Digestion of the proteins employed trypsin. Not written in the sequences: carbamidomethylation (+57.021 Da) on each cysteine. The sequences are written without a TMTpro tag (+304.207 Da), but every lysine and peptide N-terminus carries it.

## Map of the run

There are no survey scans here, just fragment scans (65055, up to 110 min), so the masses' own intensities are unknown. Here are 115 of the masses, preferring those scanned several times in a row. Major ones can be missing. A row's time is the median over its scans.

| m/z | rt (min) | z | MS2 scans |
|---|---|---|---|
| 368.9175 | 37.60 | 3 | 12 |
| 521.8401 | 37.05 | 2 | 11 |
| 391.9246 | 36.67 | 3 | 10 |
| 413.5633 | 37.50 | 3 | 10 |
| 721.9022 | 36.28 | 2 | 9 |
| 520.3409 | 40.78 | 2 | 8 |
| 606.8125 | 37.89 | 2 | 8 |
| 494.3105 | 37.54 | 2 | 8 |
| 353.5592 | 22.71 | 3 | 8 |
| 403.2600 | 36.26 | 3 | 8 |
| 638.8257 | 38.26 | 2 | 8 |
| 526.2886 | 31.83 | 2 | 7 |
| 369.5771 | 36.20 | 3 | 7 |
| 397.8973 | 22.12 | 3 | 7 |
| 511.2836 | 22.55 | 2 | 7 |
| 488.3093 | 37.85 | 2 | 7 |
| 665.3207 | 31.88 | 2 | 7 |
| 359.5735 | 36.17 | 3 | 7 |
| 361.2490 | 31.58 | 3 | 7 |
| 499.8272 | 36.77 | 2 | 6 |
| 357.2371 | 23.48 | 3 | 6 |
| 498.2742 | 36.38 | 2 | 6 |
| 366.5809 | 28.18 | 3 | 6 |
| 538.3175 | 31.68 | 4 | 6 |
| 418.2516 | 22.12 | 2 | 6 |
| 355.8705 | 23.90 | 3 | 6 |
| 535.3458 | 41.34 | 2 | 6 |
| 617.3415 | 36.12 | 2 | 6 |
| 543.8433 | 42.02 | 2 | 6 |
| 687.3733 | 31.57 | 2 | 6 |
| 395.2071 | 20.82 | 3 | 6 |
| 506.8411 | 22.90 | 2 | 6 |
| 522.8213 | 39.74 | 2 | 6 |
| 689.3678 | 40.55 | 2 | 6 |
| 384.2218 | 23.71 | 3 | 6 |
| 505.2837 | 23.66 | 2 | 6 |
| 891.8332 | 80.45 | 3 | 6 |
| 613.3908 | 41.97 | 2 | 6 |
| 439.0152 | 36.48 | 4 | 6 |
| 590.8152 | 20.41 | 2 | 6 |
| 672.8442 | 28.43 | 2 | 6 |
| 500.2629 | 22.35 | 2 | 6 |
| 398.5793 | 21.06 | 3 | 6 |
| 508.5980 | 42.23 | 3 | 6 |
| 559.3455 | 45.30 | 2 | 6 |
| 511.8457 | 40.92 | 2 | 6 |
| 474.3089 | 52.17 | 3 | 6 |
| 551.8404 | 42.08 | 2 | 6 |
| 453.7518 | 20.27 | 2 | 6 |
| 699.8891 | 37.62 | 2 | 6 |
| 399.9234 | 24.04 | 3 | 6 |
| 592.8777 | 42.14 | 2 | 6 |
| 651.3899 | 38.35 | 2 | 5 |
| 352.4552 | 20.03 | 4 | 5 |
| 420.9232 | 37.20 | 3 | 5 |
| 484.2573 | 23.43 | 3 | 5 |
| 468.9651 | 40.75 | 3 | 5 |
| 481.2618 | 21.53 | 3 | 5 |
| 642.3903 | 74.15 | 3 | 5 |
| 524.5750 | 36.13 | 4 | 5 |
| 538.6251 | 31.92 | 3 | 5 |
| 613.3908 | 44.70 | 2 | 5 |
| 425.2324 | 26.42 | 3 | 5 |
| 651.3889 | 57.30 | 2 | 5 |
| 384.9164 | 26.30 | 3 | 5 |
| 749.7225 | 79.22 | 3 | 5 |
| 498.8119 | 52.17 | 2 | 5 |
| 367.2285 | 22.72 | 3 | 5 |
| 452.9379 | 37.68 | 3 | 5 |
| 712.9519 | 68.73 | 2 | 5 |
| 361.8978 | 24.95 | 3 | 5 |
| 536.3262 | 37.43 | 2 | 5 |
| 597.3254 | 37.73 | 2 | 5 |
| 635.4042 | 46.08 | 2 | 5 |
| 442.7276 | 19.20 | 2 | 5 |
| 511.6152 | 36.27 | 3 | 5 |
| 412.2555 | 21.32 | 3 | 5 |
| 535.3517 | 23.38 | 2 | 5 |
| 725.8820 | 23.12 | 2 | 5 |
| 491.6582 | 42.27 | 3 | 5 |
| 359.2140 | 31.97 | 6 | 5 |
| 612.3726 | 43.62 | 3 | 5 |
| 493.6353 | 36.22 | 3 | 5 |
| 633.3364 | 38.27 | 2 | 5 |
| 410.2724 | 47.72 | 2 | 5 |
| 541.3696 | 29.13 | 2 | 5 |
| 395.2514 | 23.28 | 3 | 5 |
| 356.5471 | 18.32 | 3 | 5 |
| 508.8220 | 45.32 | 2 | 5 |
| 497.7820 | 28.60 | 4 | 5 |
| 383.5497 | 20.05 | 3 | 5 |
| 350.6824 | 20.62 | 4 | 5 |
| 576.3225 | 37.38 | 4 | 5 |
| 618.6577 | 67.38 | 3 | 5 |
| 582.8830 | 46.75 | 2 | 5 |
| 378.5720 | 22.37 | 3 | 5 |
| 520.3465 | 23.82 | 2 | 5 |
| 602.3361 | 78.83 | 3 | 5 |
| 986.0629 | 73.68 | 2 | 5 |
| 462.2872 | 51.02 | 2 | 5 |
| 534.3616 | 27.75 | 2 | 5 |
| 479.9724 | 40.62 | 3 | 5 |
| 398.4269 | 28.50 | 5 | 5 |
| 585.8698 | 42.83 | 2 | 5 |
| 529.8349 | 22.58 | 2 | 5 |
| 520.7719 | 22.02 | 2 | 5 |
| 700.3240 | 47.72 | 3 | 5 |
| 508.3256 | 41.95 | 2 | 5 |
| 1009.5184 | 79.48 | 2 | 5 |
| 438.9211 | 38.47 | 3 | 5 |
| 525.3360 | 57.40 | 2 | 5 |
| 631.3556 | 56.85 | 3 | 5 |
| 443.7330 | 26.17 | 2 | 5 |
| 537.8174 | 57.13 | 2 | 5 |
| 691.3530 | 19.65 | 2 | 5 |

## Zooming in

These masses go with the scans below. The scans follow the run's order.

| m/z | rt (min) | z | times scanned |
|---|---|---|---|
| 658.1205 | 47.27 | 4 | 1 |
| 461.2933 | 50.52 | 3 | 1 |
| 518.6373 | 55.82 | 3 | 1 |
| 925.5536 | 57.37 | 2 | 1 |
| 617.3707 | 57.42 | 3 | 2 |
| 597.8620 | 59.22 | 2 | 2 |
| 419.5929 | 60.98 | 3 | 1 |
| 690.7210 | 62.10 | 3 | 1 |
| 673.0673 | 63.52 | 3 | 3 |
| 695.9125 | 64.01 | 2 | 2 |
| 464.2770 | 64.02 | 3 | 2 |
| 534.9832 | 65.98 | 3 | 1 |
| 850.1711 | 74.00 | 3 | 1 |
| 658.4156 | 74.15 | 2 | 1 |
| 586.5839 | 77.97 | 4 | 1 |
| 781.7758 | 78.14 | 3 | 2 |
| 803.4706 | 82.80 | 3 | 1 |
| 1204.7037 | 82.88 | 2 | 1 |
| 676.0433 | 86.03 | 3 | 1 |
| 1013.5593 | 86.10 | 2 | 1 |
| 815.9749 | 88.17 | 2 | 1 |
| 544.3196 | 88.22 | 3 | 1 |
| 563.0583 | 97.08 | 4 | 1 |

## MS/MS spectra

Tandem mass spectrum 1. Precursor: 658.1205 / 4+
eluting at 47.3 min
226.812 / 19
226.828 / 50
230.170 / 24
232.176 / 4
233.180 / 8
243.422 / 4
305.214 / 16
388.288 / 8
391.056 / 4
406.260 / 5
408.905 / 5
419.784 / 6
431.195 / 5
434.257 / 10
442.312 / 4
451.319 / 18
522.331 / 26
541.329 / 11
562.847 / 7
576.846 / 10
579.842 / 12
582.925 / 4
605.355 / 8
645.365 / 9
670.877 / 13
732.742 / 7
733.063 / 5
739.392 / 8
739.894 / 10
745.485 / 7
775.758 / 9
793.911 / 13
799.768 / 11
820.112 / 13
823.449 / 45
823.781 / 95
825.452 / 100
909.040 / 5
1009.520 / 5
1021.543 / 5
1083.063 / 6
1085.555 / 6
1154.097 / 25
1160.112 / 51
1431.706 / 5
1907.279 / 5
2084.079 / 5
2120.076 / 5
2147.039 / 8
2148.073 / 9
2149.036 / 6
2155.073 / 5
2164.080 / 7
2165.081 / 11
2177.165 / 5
Potential peptides:
1. EKTNAGMMDCKK [0.99]
Identified fragments: tag ion 305.214, a_1 406.260, b_1 434.257, y_2^2 442.312, y_1 451.319, y_3^2 522.331, b_4^2 541.329, b_5^2 576.846, y_4^2 579.842, b_6^2 605.355, y_5^2 645.365, b_7^2 670.877, y_11^3 732.742, y_7^2 739.392, y_7^2 isotope 739.894, b_9^2 793.911

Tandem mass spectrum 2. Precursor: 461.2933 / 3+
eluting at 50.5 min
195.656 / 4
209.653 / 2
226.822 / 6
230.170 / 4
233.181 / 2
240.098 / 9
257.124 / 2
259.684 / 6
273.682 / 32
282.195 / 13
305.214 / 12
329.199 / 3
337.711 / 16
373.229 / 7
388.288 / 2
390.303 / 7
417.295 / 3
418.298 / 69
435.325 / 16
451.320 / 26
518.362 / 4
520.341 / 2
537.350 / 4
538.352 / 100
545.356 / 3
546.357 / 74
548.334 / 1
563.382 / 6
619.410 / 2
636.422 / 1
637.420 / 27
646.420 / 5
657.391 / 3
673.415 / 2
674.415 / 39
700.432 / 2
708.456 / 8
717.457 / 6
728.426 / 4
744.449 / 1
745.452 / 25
Potential peptides:
1. LQQAVSK [0.99]
Identified fragments: QQ internal 257.124, tag ion 305.214, a_1 390.303, b_1 418.298, y_1 451.320, a_2 518.362, y_2-H2O 520.341, y_2 538.352, b_2 546.357, y_3-H2O 619.410, y_3 637.420, a_3 646.420, b_3-NH3 657.391, b_3 674.415, y_4 708.456, a_4 717.457, b_4-NH3 728.426, b_4 745.452

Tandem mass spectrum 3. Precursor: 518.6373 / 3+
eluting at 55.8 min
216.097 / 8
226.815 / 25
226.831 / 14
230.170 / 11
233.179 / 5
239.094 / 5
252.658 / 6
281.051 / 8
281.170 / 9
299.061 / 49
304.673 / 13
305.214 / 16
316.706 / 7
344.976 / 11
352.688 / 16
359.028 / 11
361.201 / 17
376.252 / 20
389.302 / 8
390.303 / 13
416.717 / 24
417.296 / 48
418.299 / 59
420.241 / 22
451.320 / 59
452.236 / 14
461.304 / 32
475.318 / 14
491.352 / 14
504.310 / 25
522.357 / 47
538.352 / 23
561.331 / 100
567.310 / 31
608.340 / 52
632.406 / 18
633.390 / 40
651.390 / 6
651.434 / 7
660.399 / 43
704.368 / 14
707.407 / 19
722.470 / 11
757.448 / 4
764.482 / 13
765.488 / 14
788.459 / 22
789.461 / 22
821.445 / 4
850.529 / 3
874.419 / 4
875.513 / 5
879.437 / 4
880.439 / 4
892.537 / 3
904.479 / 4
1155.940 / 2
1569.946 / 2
Potential peptides:
1. N[Deamidated]FHQALSK [0.99]
Identified fragments: tag ion 305.214, b_3^2 352.688, b_4^2 416.717, b_1 420.241, y_1 451.320, b_5^2 452.236, y_2 538.352, b_2 567.310, y_3 651.434, b_3 704.368, y_4 722.470, y_5 850.529

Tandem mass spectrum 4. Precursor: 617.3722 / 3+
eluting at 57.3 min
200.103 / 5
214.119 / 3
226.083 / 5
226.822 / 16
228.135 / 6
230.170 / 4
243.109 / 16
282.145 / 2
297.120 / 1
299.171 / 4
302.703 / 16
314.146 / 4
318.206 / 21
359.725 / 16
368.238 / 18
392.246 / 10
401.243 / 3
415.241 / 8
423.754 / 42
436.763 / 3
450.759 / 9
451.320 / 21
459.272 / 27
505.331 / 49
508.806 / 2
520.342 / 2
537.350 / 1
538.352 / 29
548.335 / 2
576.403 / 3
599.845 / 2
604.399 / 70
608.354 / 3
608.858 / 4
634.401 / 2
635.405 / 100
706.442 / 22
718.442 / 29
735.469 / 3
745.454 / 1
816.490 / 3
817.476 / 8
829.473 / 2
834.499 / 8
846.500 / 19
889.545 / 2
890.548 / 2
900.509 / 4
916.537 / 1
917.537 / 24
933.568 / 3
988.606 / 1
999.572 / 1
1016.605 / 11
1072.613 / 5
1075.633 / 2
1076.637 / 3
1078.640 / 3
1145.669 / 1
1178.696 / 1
Potential peptides:
1. SLVNQAVQAPSK [0.99]
Identified fragments: QA internal 200.103, VN internal 214.119, VQ internal 228.135, NQ internal 243.109, QAV internal 299.171, NQA internal 314.146, y_3^2 318.206, b_1 392.246, y_1 451.320, b_2 505.331, y_2-H2O 520.342, y_2 538.352, a_3 576.403, b_3 604.399, y_3 635.405, y_4 706.442, b_4 718.442, y_5-H2O 816.490, y_5-NH3 817.476, b_5-NH3 829.473, y_5 834.499, b_5 846.500, a_6 889.545, a_6 isotope 890.548, b_6-NH3 900.509, y_6-NH3 916.537, b_6 917.537, y_6 933.568, a_7 988.606, b_7-NH3 999.572, b_7 1016.605

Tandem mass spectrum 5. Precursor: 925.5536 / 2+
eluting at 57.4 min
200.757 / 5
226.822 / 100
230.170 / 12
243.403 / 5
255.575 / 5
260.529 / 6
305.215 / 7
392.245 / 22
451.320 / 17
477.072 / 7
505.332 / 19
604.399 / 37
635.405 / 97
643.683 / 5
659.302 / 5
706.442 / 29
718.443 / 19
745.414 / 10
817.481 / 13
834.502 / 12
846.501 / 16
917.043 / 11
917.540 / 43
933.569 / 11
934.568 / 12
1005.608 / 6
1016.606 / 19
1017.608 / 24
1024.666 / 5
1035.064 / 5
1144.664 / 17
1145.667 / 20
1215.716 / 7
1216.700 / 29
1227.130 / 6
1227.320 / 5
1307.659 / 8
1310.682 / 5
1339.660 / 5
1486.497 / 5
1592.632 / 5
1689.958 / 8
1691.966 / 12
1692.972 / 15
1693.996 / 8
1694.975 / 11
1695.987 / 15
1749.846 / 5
The same neutral mass as scan 4, in a different charge state and at about the same time. Recurring here: scan 4's b_5, b_6, b_7, y_1, y_3, y_4, y_5 and y_6.
Potential peptides:
1. SLVNQAVQAPSK [0.99]
Identified fragments: tag ion 305.215, b_1 392.245, y_1 451.320, b_2 505.332, b_3 604.399, y_3 635.405, y_4 706.442, b_4 718.443, y_5-NH3 817.481, y_5 834.502, b_5 846.501, parent-NH3^2 917.043, b_6 917.540, y_6 933.569, y_6 isotope 934.568, b_7 1016.606, b_7 isotope 1017.608, b_8 1144.664, b_8 isotope 1145.667

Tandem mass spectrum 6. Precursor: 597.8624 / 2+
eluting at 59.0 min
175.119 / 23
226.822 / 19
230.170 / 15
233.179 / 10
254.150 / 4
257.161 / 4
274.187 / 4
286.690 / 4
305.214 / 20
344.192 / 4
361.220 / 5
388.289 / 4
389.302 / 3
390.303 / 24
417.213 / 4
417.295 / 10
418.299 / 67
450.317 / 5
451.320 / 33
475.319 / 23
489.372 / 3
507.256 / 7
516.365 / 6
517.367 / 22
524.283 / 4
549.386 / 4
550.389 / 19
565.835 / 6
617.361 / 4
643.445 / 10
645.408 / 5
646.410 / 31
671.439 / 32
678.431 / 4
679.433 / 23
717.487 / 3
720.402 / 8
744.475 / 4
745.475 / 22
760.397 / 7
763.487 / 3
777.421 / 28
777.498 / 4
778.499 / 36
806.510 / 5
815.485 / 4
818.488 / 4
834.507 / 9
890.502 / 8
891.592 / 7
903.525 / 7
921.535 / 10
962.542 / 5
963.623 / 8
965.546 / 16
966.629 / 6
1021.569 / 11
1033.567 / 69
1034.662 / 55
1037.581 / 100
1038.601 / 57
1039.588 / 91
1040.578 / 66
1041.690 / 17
Potential peptides:
1. LGPVYSVR [0.99]
Identified fragments: y_1 175.119, GPV internal 254.150, y_2-NH3 257.161, y_2 274.187, tag ion 305.214, y_3-NH3 344.192, y_3 361.220, a_1 390.303, GPVY internal 417.213, b_1 418.299, b_2 475.319, y_4-NH3 507.256, y_4 524.283, a_4 643.445, b_4 671.439, y_6 720.402, y_7-NH3 760.397, y_7 777.421, a_5 806.510, b_5 834.507, b_6-H2O 903.525, b_6 921.535

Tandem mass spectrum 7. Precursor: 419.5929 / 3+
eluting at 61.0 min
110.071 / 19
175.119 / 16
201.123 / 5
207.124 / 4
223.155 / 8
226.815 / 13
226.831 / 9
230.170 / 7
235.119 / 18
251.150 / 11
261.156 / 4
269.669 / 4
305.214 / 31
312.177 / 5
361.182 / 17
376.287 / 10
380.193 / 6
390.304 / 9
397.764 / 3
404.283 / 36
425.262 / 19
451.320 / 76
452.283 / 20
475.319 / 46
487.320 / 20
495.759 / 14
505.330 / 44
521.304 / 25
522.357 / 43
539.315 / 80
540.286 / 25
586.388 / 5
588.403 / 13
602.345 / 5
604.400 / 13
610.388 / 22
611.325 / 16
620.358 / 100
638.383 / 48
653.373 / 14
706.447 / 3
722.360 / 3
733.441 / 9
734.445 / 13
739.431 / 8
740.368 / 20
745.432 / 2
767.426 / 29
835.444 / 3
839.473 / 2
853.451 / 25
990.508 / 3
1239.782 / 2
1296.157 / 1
Potential peptides:
1. ISVIDLHR [0.95]
Identified fragments: H immonium 110.071, y_1 175.119, tag ion 305.214, y_2 312.177, a_1 390.304, y_3 425.262, b_2-H2O 487.320, b_2 505.330, y_4 540.286, b_3-H2O 586.388, b_3 604.400, y_5 653.373, y_7 839.473
Probable co-eluting peptide: VALPHLEHLGER, charge 4, m/z 419.50; its peaks: y_3 361.182, b_2 475.319, b_3 588.403, y_5 611.325, y_6 740.368, y_7 853.451, y_8 990.508

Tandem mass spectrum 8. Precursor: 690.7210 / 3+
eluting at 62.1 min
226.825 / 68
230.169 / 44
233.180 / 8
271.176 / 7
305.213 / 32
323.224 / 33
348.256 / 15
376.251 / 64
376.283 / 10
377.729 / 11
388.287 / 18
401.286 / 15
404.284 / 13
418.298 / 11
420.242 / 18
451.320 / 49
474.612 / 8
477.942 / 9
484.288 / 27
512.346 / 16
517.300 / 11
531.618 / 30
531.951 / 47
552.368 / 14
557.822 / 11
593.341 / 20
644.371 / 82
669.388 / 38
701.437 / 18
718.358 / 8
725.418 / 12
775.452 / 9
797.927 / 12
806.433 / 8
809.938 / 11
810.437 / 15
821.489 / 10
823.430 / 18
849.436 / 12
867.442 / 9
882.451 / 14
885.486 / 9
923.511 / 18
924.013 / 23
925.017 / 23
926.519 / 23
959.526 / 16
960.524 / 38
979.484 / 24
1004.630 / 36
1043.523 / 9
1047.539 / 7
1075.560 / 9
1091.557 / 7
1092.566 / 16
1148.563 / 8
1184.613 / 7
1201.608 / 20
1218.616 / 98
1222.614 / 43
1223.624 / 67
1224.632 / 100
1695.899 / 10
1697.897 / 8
Potential peptides:
1. DKDFAWM[Oxidation]TK [0.99]
Identified fragments: tag ion 305.213, b_1 420.242, y_1 451.320, b_3^2 484.288, y_2 552.368, b_4^2 557.822, b_5^2 593.341, parent-CH4SO^3 669.388, y_4-CH4SO 821.489, y_4 885.486, y_7 1218.616

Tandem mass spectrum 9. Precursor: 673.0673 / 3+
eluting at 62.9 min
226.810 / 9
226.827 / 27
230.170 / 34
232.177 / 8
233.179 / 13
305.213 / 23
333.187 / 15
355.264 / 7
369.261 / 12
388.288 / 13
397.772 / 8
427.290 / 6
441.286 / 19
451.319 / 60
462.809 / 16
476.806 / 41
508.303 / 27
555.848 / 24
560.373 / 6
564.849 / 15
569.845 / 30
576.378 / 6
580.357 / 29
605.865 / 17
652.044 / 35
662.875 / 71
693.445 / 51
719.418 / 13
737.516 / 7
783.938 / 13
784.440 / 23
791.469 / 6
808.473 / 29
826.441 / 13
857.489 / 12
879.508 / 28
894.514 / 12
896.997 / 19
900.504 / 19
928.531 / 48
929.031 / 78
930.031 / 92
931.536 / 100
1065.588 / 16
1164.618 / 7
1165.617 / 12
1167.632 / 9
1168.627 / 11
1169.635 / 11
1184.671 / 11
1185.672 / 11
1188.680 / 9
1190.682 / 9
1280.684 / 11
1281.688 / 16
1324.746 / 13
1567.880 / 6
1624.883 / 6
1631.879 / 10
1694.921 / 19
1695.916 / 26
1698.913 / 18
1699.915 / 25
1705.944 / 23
Potential peptides:
1. KGSAWADLEK [0.99]
Identified fragments: tag ion 305.213, b_1^2 369.261, b_2^2 397.772, b_3^2 441.286, y_1 451.319, b_4^2 476.806, b_5^2 569.845, y_2 580.357, b_7^2 662.875, y_3 693.445, b_8^2 719.418, b_1 737.516, b_9^2 783.938, b_9^2 isotope 784.440, y_4 808.473, y_5 879.508, y_6 1065.588, y_9 1280.684, y_9 isotope 1281.688, b_7 1324.746

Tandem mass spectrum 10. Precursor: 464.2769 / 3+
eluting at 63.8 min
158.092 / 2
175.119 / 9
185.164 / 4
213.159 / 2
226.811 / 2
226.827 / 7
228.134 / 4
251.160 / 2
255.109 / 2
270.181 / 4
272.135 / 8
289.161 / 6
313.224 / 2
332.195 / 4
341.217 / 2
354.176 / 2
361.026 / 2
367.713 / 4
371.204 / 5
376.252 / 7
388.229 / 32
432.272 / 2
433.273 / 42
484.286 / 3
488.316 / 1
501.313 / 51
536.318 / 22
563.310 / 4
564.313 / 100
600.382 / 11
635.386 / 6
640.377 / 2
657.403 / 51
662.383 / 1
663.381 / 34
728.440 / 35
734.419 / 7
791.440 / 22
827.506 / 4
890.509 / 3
Potential peptides:
1. AGMVAGVIVNR [0.99]
Identified fragments: y_1-NH3 158.092, y_1 175.119, VI-CO internal 185.164, VI internal 213.159, VAG internal 228.134, y_4^2 251.160, GVI internal 270.181, y_2-NH3 272.135, y_2 289.161, AGVI internal 341.217, y_3-NH3 371.204, b_1 376.252, y_3 388.229, b_2 433.273, y_4-NH3 484.286, y_4 501.313, a_3 536.318, b_3 564.313, y_5 600.382, a_4 635.386, y_6-NH3 640.377, y_6 657.403, b_4 663.381, y_7 728.440, b_5 734.419, b_6 791.440, y_8 827.506, b_7 890.509

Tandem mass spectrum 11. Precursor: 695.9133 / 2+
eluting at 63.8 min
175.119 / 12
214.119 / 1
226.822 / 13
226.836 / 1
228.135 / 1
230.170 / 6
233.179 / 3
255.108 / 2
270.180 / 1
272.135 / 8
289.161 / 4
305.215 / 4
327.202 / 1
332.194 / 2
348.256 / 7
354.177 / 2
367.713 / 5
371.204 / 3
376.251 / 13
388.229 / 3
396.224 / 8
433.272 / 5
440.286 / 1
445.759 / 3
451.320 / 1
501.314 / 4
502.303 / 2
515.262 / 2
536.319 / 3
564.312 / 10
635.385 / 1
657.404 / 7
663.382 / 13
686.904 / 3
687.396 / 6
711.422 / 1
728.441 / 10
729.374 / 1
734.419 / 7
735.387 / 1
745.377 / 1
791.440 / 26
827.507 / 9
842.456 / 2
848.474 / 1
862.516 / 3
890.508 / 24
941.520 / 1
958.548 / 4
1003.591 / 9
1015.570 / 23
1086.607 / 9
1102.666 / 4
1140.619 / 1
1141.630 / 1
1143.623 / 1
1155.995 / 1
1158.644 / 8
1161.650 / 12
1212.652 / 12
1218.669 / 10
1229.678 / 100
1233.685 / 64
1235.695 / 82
Same neutral mass as scan 10, in a different charge state and at about the same time. The peaks in common include scan 10's b_7, y_1, y_2, y_3, y_4, y_6, y_7 and y_8.
Potential peptides:
1. AGMVAGVIVNR [0.99]
Identified fragments: y_1 175.119, VAG internal 228.135, GVI internal 270.180, y_2-NH3 272.135, y_2 289.161, tag ion 305.215, IVN internal 327.202, a_1 348.256, y_3-NH3 371.204, b_1 376.251, y_3 388.229, b_2 433.272, y_4 501.314, a_3 536.319, b_3 564.312, a_4 635.385, y_6 657.404, b_4 663.382, parent-H2O^2 686.904, parent-NH3^2 687.396, y_7 728.441, b_5 734.419, b_6 791.440, y_8 827.507, a_7 862.516, b_7 890.508, y_9-NH3 941.520, y_9 958.548, b_8 1003.591, y_10 1015.570, b_9 1102.666

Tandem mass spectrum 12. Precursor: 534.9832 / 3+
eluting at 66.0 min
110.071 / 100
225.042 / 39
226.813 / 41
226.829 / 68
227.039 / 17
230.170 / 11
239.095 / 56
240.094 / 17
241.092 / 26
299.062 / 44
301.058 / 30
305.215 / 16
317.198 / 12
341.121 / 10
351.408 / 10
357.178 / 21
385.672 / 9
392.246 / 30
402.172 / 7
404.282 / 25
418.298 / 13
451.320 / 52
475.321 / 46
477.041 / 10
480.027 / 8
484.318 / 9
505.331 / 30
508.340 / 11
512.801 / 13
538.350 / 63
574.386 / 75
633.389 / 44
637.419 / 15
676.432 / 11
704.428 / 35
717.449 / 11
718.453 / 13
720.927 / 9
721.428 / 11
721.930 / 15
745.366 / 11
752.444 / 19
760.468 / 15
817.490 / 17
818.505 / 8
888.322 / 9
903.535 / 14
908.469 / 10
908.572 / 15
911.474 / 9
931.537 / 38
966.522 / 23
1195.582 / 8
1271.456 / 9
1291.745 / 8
Potential peptides:
1. SIQAFDVSK [0.99]
Identified fragments: tag ion 305.215, b_1 392.246, y_1 451.320, b_2 505.331, y_2 538.350, b_3 633.389, y_3 637.419, a_4 676.432, b_4 704.428, y_4 752.444, b_6 966.522

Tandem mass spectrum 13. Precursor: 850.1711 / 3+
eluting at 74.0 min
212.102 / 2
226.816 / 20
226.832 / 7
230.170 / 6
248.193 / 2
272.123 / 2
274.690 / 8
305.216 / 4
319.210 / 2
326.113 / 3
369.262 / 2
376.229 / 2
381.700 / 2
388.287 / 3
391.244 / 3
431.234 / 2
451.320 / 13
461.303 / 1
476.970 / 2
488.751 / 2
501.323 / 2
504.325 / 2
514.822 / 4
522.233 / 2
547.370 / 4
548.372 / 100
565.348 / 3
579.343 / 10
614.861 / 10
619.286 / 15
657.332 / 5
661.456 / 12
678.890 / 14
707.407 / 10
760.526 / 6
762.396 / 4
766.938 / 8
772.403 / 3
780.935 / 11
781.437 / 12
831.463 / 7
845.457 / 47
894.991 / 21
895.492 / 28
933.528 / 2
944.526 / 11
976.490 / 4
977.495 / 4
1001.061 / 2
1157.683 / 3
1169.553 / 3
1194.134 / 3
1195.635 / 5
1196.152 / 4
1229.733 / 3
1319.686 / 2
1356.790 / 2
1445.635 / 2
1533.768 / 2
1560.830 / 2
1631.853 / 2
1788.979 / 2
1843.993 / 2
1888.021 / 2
Potential peptides:
1. KQYEAQGFEVVIPK [0.99]
Identified fragments: y_2^2 274.690, tag ion 305.216, b_1^2 369.262, y_1 451.320, b_3^2 514.822, y_2 548.372, b_4^2 579.343, b_5^2 614.861, y_3 661.456, b_6^2 678.890, b_7^2 707.407, y_4 760.526, b_8^2 780.935, b_8^2 isotope 781.437, b_9^2 845.457, b_10^2 894.991, b_10^2 isotope 895.492, b_11^2 944.526, b_12^2 1001.061, b_4 1157.683, b_10 1788.979

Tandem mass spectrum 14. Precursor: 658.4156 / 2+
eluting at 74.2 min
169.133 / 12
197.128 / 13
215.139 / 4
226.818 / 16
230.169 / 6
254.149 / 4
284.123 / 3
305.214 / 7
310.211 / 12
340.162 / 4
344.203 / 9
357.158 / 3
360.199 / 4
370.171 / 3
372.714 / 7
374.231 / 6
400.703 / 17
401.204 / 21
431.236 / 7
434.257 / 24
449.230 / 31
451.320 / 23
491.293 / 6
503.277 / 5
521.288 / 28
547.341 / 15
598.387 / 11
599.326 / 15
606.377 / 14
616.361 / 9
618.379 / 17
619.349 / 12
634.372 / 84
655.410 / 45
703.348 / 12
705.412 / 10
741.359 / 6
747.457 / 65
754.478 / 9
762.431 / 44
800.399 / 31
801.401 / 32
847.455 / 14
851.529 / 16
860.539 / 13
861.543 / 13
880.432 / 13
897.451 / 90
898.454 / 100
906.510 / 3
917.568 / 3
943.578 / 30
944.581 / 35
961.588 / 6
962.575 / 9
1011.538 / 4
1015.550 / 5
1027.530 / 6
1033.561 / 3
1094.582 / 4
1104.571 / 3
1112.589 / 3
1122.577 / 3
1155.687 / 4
Potential peptides: no peptide assigned
A peptide near this m/z would explain some peaks: ESILLTIPPGSQAGQR, charge 3, m/z 657.71; its peaks: y_3 360.199, y_4 431.236, b_2 521.288, b_3 634.372, y_7 703.348, b_4 747.457, y_8 800.399, b_5 860.539, y_9 897.451, b_6 961.588

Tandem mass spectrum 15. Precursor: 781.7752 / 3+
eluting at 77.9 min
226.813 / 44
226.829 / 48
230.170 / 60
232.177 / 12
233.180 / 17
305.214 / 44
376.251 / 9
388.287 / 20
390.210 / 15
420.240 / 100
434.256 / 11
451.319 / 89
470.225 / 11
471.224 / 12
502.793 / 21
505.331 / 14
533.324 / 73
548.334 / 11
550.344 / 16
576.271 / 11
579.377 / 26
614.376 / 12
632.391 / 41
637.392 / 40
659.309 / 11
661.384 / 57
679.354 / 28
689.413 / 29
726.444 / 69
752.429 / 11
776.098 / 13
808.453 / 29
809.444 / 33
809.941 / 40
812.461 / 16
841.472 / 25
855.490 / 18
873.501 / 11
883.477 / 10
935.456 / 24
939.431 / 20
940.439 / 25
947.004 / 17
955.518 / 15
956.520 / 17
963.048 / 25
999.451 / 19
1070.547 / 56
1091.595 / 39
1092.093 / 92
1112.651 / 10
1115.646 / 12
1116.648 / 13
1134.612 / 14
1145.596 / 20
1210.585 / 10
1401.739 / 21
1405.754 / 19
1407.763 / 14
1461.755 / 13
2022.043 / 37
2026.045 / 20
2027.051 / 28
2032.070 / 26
Potential peptides:
1. DIQFFDKDFQK [0.99]
Identified fragments: tag ion 305.214, b_1 420.240, y_1 451.319, a_2 505.331, b_2 533.324, y_2 579.377, y_5^2 637.392, b_3 661.384, y_3 726.444, parent-NH3^3 776.098, b_4 808.453, b_8^2 809.444, b_8^2 isotope 809.941, y_4 841.472, b_10^2 947.004, b_5 955.518, b_5 isotope 956.520, b_6 1070.547
Probable co-eluting peptide: EVVGPSFNPIYIM[Oxidation]ADSGAR, charge 3, m/z 781.74; its peaks: y_4 390.210, y_6 576.271, b_3 632.391, b_4 689.413, b_6 873.501, y_9 999.451, b_8 1134.612

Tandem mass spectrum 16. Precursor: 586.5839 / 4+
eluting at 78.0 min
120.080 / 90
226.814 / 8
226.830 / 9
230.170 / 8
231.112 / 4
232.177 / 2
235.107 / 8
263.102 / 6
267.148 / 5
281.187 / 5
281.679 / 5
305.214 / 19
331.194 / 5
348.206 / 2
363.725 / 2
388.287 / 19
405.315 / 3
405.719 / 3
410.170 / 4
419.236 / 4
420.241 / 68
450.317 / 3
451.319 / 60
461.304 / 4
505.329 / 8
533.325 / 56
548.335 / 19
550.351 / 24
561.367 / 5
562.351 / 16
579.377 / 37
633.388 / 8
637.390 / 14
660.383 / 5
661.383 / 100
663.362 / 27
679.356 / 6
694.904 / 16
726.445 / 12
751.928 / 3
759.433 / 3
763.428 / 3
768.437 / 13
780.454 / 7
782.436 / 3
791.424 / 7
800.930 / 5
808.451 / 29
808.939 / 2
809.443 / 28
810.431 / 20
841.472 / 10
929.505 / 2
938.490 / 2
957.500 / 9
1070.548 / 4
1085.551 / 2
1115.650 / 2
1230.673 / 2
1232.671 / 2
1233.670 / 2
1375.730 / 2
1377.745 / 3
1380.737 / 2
The same neutral mass as scan 15, at another charge and at about the same time. The peaks in common include scan 15's b_4, b_6, b_8^2, y_1, y_2, y_3, y_4 and y_5^2.
Potential peptides:
1. DIQFFDKDFQK [0.99]
Identified fragments: F immonium 120.080, FD-CO internal 235.107, FD internal 263.102, y_2-NH3^2 281.679, tag ion 305.214, y_3^2 363.725, FFD internal 410.170, b_1 420.241, y_1 451.319, a_2 505.329, b_2 533.325, DK internal 548.335, y_2-H2O 561.367, y_2-NH3 562.351, y_2 579.377, a_3 633.388, y_5^2 637.390, b_3 661.383, DKD internal 663.362, y_6^2 694.904, y_3 726.445, b_7^2 751.928, y_7-H2O^2 759.433, y_7^2 768.437, a_4 780.454, b_4-NH3 791.424, b_8-NH3^2 800.930, b_4 808.451, b_8^2 809.443, FDKD internal 810.431, y_4 841.472, b_5-NH3 938.490, b_6 1070.548

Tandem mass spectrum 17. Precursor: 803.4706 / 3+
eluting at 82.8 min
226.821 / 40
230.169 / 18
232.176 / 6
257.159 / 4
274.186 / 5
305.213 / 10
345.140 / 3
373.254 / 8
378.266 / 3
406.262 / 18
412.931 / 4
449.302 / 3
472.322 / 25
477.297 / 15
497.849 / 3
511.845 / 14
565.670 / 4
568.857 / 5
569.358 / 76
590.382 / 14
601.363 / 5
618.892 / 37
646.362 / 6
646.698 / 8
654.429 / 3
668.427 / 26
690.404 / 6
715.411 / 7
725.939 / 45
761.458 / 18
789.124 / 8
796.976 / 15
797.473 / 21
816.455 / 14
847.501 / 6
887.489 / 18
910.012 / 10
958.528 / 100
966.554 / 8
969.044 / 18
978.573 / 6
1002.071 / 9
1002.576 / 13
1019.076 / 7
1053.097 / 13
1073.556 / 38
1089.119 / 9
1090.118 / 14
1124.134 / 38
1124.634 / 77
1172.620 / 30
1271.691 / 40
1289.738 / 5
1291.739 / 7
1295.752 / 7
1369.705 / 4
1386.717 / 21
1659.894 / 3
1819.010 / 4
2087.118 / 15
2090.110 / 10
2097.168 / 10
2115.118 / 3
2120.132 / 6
Potential peptides:
1. TALKDVVDAATNEVVVR [0.99]
Identified fragments: y_2-NH3 257.159, y_2 274.186, tag ion 305.213, TNE internal 345.140, y_3 373.254, a_1 378.266, b_1 406.262, a_2 449.302, y_4 472.322, b_2 477.297, b_4^2 511.845, b_5^2 569.358, b_3 590.382, y_5 601.363, b_6^2 618.892, b_7^2 668.427, y_6 715.411, b_8^2 725.939, b_9^2 761.458, b_10^2 796.976, b_10^2 isotope 797.473, y_7 816.455, b_11^2 847.501, y_8 887.489, y_14^2 910.012, y_9 958.528, y_15^2 966.554, b_13^2 969.044, y_16^2 1002.071, y_16^2 isotope 1002.576, y_10 1073.556, y_11 1172.620, y_12 1271.691, y_13 1386.717, y_14 1819.010

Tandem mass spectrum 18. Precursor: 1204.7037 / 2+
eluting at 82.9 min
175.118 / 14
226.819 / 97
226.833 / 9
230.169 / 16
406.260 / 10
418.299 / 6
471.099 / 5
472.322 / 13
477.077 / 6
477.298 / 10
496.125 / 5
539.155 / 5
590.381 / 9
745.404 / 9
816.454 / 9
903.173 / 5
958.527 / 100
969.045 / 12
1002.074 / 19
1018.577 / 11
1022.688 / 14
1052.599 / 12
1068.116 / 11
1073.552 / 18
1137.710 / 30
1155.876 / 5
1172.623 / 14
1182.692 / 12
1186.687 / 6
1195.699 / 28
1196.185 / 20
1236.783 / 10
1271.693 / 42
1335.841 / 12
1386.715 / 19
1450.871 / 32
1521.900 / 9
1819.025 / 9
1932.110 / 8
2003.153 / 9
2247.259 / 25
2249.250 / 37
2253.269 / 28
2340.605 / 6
Same neutral mass as scan 17, in a different charge state and at about the same time. The peaks in common include that scan's y_7, y_9, y_10, y_11, y_12, y_13, y_14 and y_16^2.
Potential peptides:
1. TALKDVVDAATNEVVVR [0.99]
Identified fragments: y_1 175.118, b_1 406.260, y_4 472.322, b_2 477.298, b_3 590.381, y_7 816.454, y_9 958.527, b_13^2 969.045, y_16^2 1002.074, b_14^2 1018.577, b_4 1022.688, b_15^2 1068.116, y_10 1073.552, b_5 1137.710, y_11 1172.623, parent-H2O^2 1195.699, parent-NH3^2 1196.185, b_6 1236.783, y_12 1271.693, b_7 1335.841, y_13 1386.715, b_8 1450.871, b_9 1521.900, y_14 1819.025, y_15 1932.110, y_16 2003.153

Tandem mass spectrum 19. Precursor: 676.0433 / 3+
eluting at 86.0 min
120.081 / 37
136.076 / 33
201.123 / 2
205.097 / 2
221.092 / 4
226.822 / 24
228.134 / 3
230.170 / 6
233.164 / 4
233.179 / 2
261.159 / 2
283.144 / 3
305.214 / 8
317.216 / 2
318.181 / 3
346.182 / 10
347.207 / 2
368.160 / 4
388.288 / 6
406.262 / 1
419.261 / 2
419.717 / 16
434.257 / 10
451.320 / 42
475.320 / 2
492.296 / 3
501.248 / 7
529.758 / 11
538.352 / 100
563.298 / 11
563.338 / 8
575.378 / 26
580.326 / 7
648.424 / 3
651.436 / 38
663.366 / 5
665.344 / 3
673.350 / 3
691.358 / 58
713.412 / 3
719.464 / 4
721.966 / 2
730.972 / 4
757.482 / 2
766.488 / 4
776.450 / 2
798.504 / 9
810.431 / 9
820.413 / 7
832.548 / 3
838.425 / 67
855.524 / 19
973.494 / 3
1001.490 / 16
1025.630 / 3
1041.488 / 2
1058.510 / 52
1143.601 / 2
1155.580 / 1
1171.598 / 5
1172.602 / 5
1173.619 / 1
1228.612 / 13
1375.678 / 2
Potential peptides:
1. EEQFYGLGFLSK [0.99]
Identified fragments: F immonium 120.081, Y immonium 136.076, LS internal 201.123, GF internal 205.097, YG internal 221.092, GLG internal 228.134, FL-CO internal 233.164, FL internal 261.159, tag ion 305.214, y_3-H2O^2 317.216, LGF internal 318.181, FYG internal 368.160, a_1 406.262, y_5-H2O^2 419.261, b_1 434.257, y_1 451.320, y_2 538.352, b_2 563.298, y_3 651.436, a_3 663.366, b_3-H2O 673.350, b_3 691.358, y_4 798.504, a_4 810.431, b_4-H2O 820.413, b_4 838.425, y_5 855.524, a_5 973.494, b_5 1001.490, y_7 1025.630, b_6-NH3 1041.488, b_6 1058.510, a_7 1143.601, b_7 1171.598, b_7 isotope 1172.602, b_8 1228.612, b_9 1375.678

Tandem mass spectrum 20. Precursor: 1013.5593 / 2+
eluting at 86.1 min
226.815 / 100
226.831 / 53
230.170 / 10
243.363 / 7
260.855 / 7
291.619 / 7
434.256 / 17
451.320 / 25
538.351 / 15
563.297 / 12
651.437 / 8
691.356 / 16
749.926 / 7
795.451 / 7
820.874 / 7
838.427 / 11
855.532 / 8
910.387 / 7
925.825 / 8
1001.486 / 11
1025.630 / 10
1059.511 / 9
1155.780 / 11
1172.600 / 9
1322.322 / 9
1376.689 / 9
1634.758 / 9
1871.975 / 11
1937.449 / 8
The same neutral mass as scan 19, at another charge and at about the same time. Recurring here: scan 19's b_3, b_4, b_5, y_1, y_2, y_3, y_5 and y_7.
Potential peptides:
1. EEQFYGLGFLSK [0.99]
Identified fragments: b_1 434.256, y_1 451.320, y_2 538.351, b_2 563.297, y_3 651.437, b_3 691.356, b_4 838.427, y_5 855.532, b_5 1001.486, y_7 1025.630

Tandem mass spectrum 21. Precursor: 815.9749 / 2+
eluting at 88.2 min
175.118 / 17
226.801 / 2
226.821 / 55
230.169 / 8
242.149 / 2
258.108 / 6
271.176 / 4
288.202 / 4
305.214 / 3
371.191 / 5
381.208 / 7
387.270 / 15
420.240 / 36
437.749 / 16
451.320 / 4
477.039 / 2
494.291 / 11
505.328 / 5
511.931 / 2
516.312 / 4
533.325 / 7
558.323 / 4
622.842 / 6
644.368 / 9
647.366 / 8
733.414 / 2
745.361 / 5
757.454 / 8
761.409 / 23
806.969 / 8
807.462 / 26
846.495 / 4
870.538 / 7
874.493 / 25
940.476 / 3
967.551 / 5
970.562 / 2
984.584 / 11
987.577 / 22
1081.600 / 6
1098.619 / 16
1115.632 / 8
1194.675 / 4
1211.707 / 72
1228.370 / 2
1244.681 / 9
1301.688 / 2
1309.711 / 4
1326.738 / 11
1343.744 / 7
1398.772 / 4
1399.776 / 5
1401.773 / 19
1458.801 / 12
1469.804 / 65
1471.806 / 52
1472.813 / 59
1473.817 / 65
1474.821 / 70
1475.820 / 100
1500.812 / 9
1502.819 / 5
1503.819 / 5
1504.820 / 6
Potential peptides:
1. DINNLLQEVIR [0.99]
Identified fragments: y_1 175.118, y_2-NH3 271.176, y_2 288.202, tag ion 305.214, LQE internal 371.191, y_3 387.270, b_1 420.240, a_2 505.328, y_4 516.312, b_2 533.325, y_5 644.368, b_3 647.366, a_4 733.414, y_6 757.454, b_4 761.409, parent-H2O^2 806.969, parent-NH3^2 807.462, a_5 846.495, y_7 870.538, b_5 874.493, y_8-NH3 967.551, y_8 984.584, b_6 987.577, y_9-NH3 1081.600, y_9 1098.619, b_7 1115.632, y_10-NH3 1194.675, y_10 1211.707, b_8 1244.681, b_9 1343.744

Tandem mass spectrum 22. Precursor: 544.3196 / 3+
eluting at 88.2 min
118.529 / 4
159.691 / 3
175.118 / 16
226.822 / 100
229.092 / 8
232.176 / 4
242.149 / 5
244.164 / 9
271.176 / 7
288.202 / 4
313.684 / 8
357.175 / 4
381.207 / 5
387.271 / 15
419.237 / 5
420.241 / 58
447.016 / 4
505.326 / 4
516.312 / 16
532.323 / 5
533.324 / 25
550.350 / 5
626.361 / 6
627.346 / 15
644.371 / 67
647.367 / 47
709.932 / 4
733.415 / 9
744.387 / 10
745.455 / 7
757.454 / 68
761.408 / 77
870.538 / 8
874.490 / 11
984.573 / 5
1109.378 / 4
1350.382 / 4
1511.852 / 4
The same neutral mass as scan 21, at another charge and at about the same time. Shared peaks include that scan's y_1, y_2, y_3, y_4, y_5, y_6, y_7 and y_8.
Potential peptides:
1. DINNLLQEVIR [0.99]
Identified fragments: y_1 175.118, NN internal 229.092, LQ internal 242.149, y_2-NH3 271.176, y_2 288.202, y_5-H2O^2 313.684, QEV internal 357.175, y_3 387.271, b_1 420.241, a_2 505.326, y_4 516.312, b_2 533.324, y_5-H2O 626.361, y_5-NH3 627.346, y_5 644.371, b_3 647.367, a_4 733.415, b_4-NH3 744.387, y_6 757.454, b_4 761.408, y_7 870.538, b_5 874.490, y_8 984.573

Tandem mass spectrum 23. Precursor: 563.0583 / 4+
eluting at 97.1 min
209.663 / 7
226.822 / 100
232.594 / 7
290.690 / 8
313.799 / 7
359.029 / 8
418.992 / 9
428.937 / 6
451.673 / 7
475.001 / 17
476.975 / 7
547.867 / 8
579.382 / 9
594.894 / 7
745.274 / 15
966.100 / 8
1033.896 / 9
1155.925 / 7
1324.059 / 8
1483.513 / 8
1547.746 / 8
Potential peptides: no reliable match

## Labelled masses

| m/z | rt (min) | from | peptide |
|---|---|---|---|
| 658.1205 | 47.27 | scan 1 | EKTNAGMMDCKK |
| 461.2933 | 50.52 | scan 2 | LQQAVSK |
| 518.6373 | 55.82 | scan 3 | N[Deamidated]FHQALSK |
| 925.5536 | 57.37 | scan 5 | SLVNQAVQAPSK |
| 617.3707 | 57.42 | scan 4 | SLVNQAVQAPSK |
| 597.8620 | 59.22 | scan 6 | LGPVYSVR |
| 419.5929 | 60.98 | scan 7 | ISVIDLHR |
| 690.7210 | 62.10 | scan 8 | DKDFAWM[Oxidation]TK |
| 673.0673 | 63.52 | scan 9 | KGSAWADLEK |
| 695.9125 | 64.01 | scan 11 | AGMVAGVIVNR |
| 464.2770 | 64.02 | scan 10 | AGMVAGVIVNR |
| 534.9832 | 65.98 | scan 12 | SIQAFDVSK |
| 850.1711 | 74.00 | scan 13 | KQYEAQGFEVVIPK |
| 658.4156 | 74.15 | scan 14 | not assigned |
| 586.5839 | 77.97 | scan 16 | DIQFFDKDFQK |
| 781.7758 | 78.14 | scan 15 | DIQFFDKDFQK |
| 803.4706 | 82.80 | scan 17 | TALKDVVDAATNEVVVR |
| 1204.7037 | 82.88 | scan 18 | TALKDVVDAATNEVVVR |
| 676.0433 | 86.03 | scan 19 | EEQFYGLGFLSK |
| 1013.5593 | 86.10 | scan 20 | EEQFYGLGFLSK |
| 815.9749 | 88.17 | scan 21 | DINNLLQEVIR |
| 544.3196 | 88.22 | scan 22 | DINNLLQEVIR |
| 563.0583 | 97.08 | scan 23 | not assigned |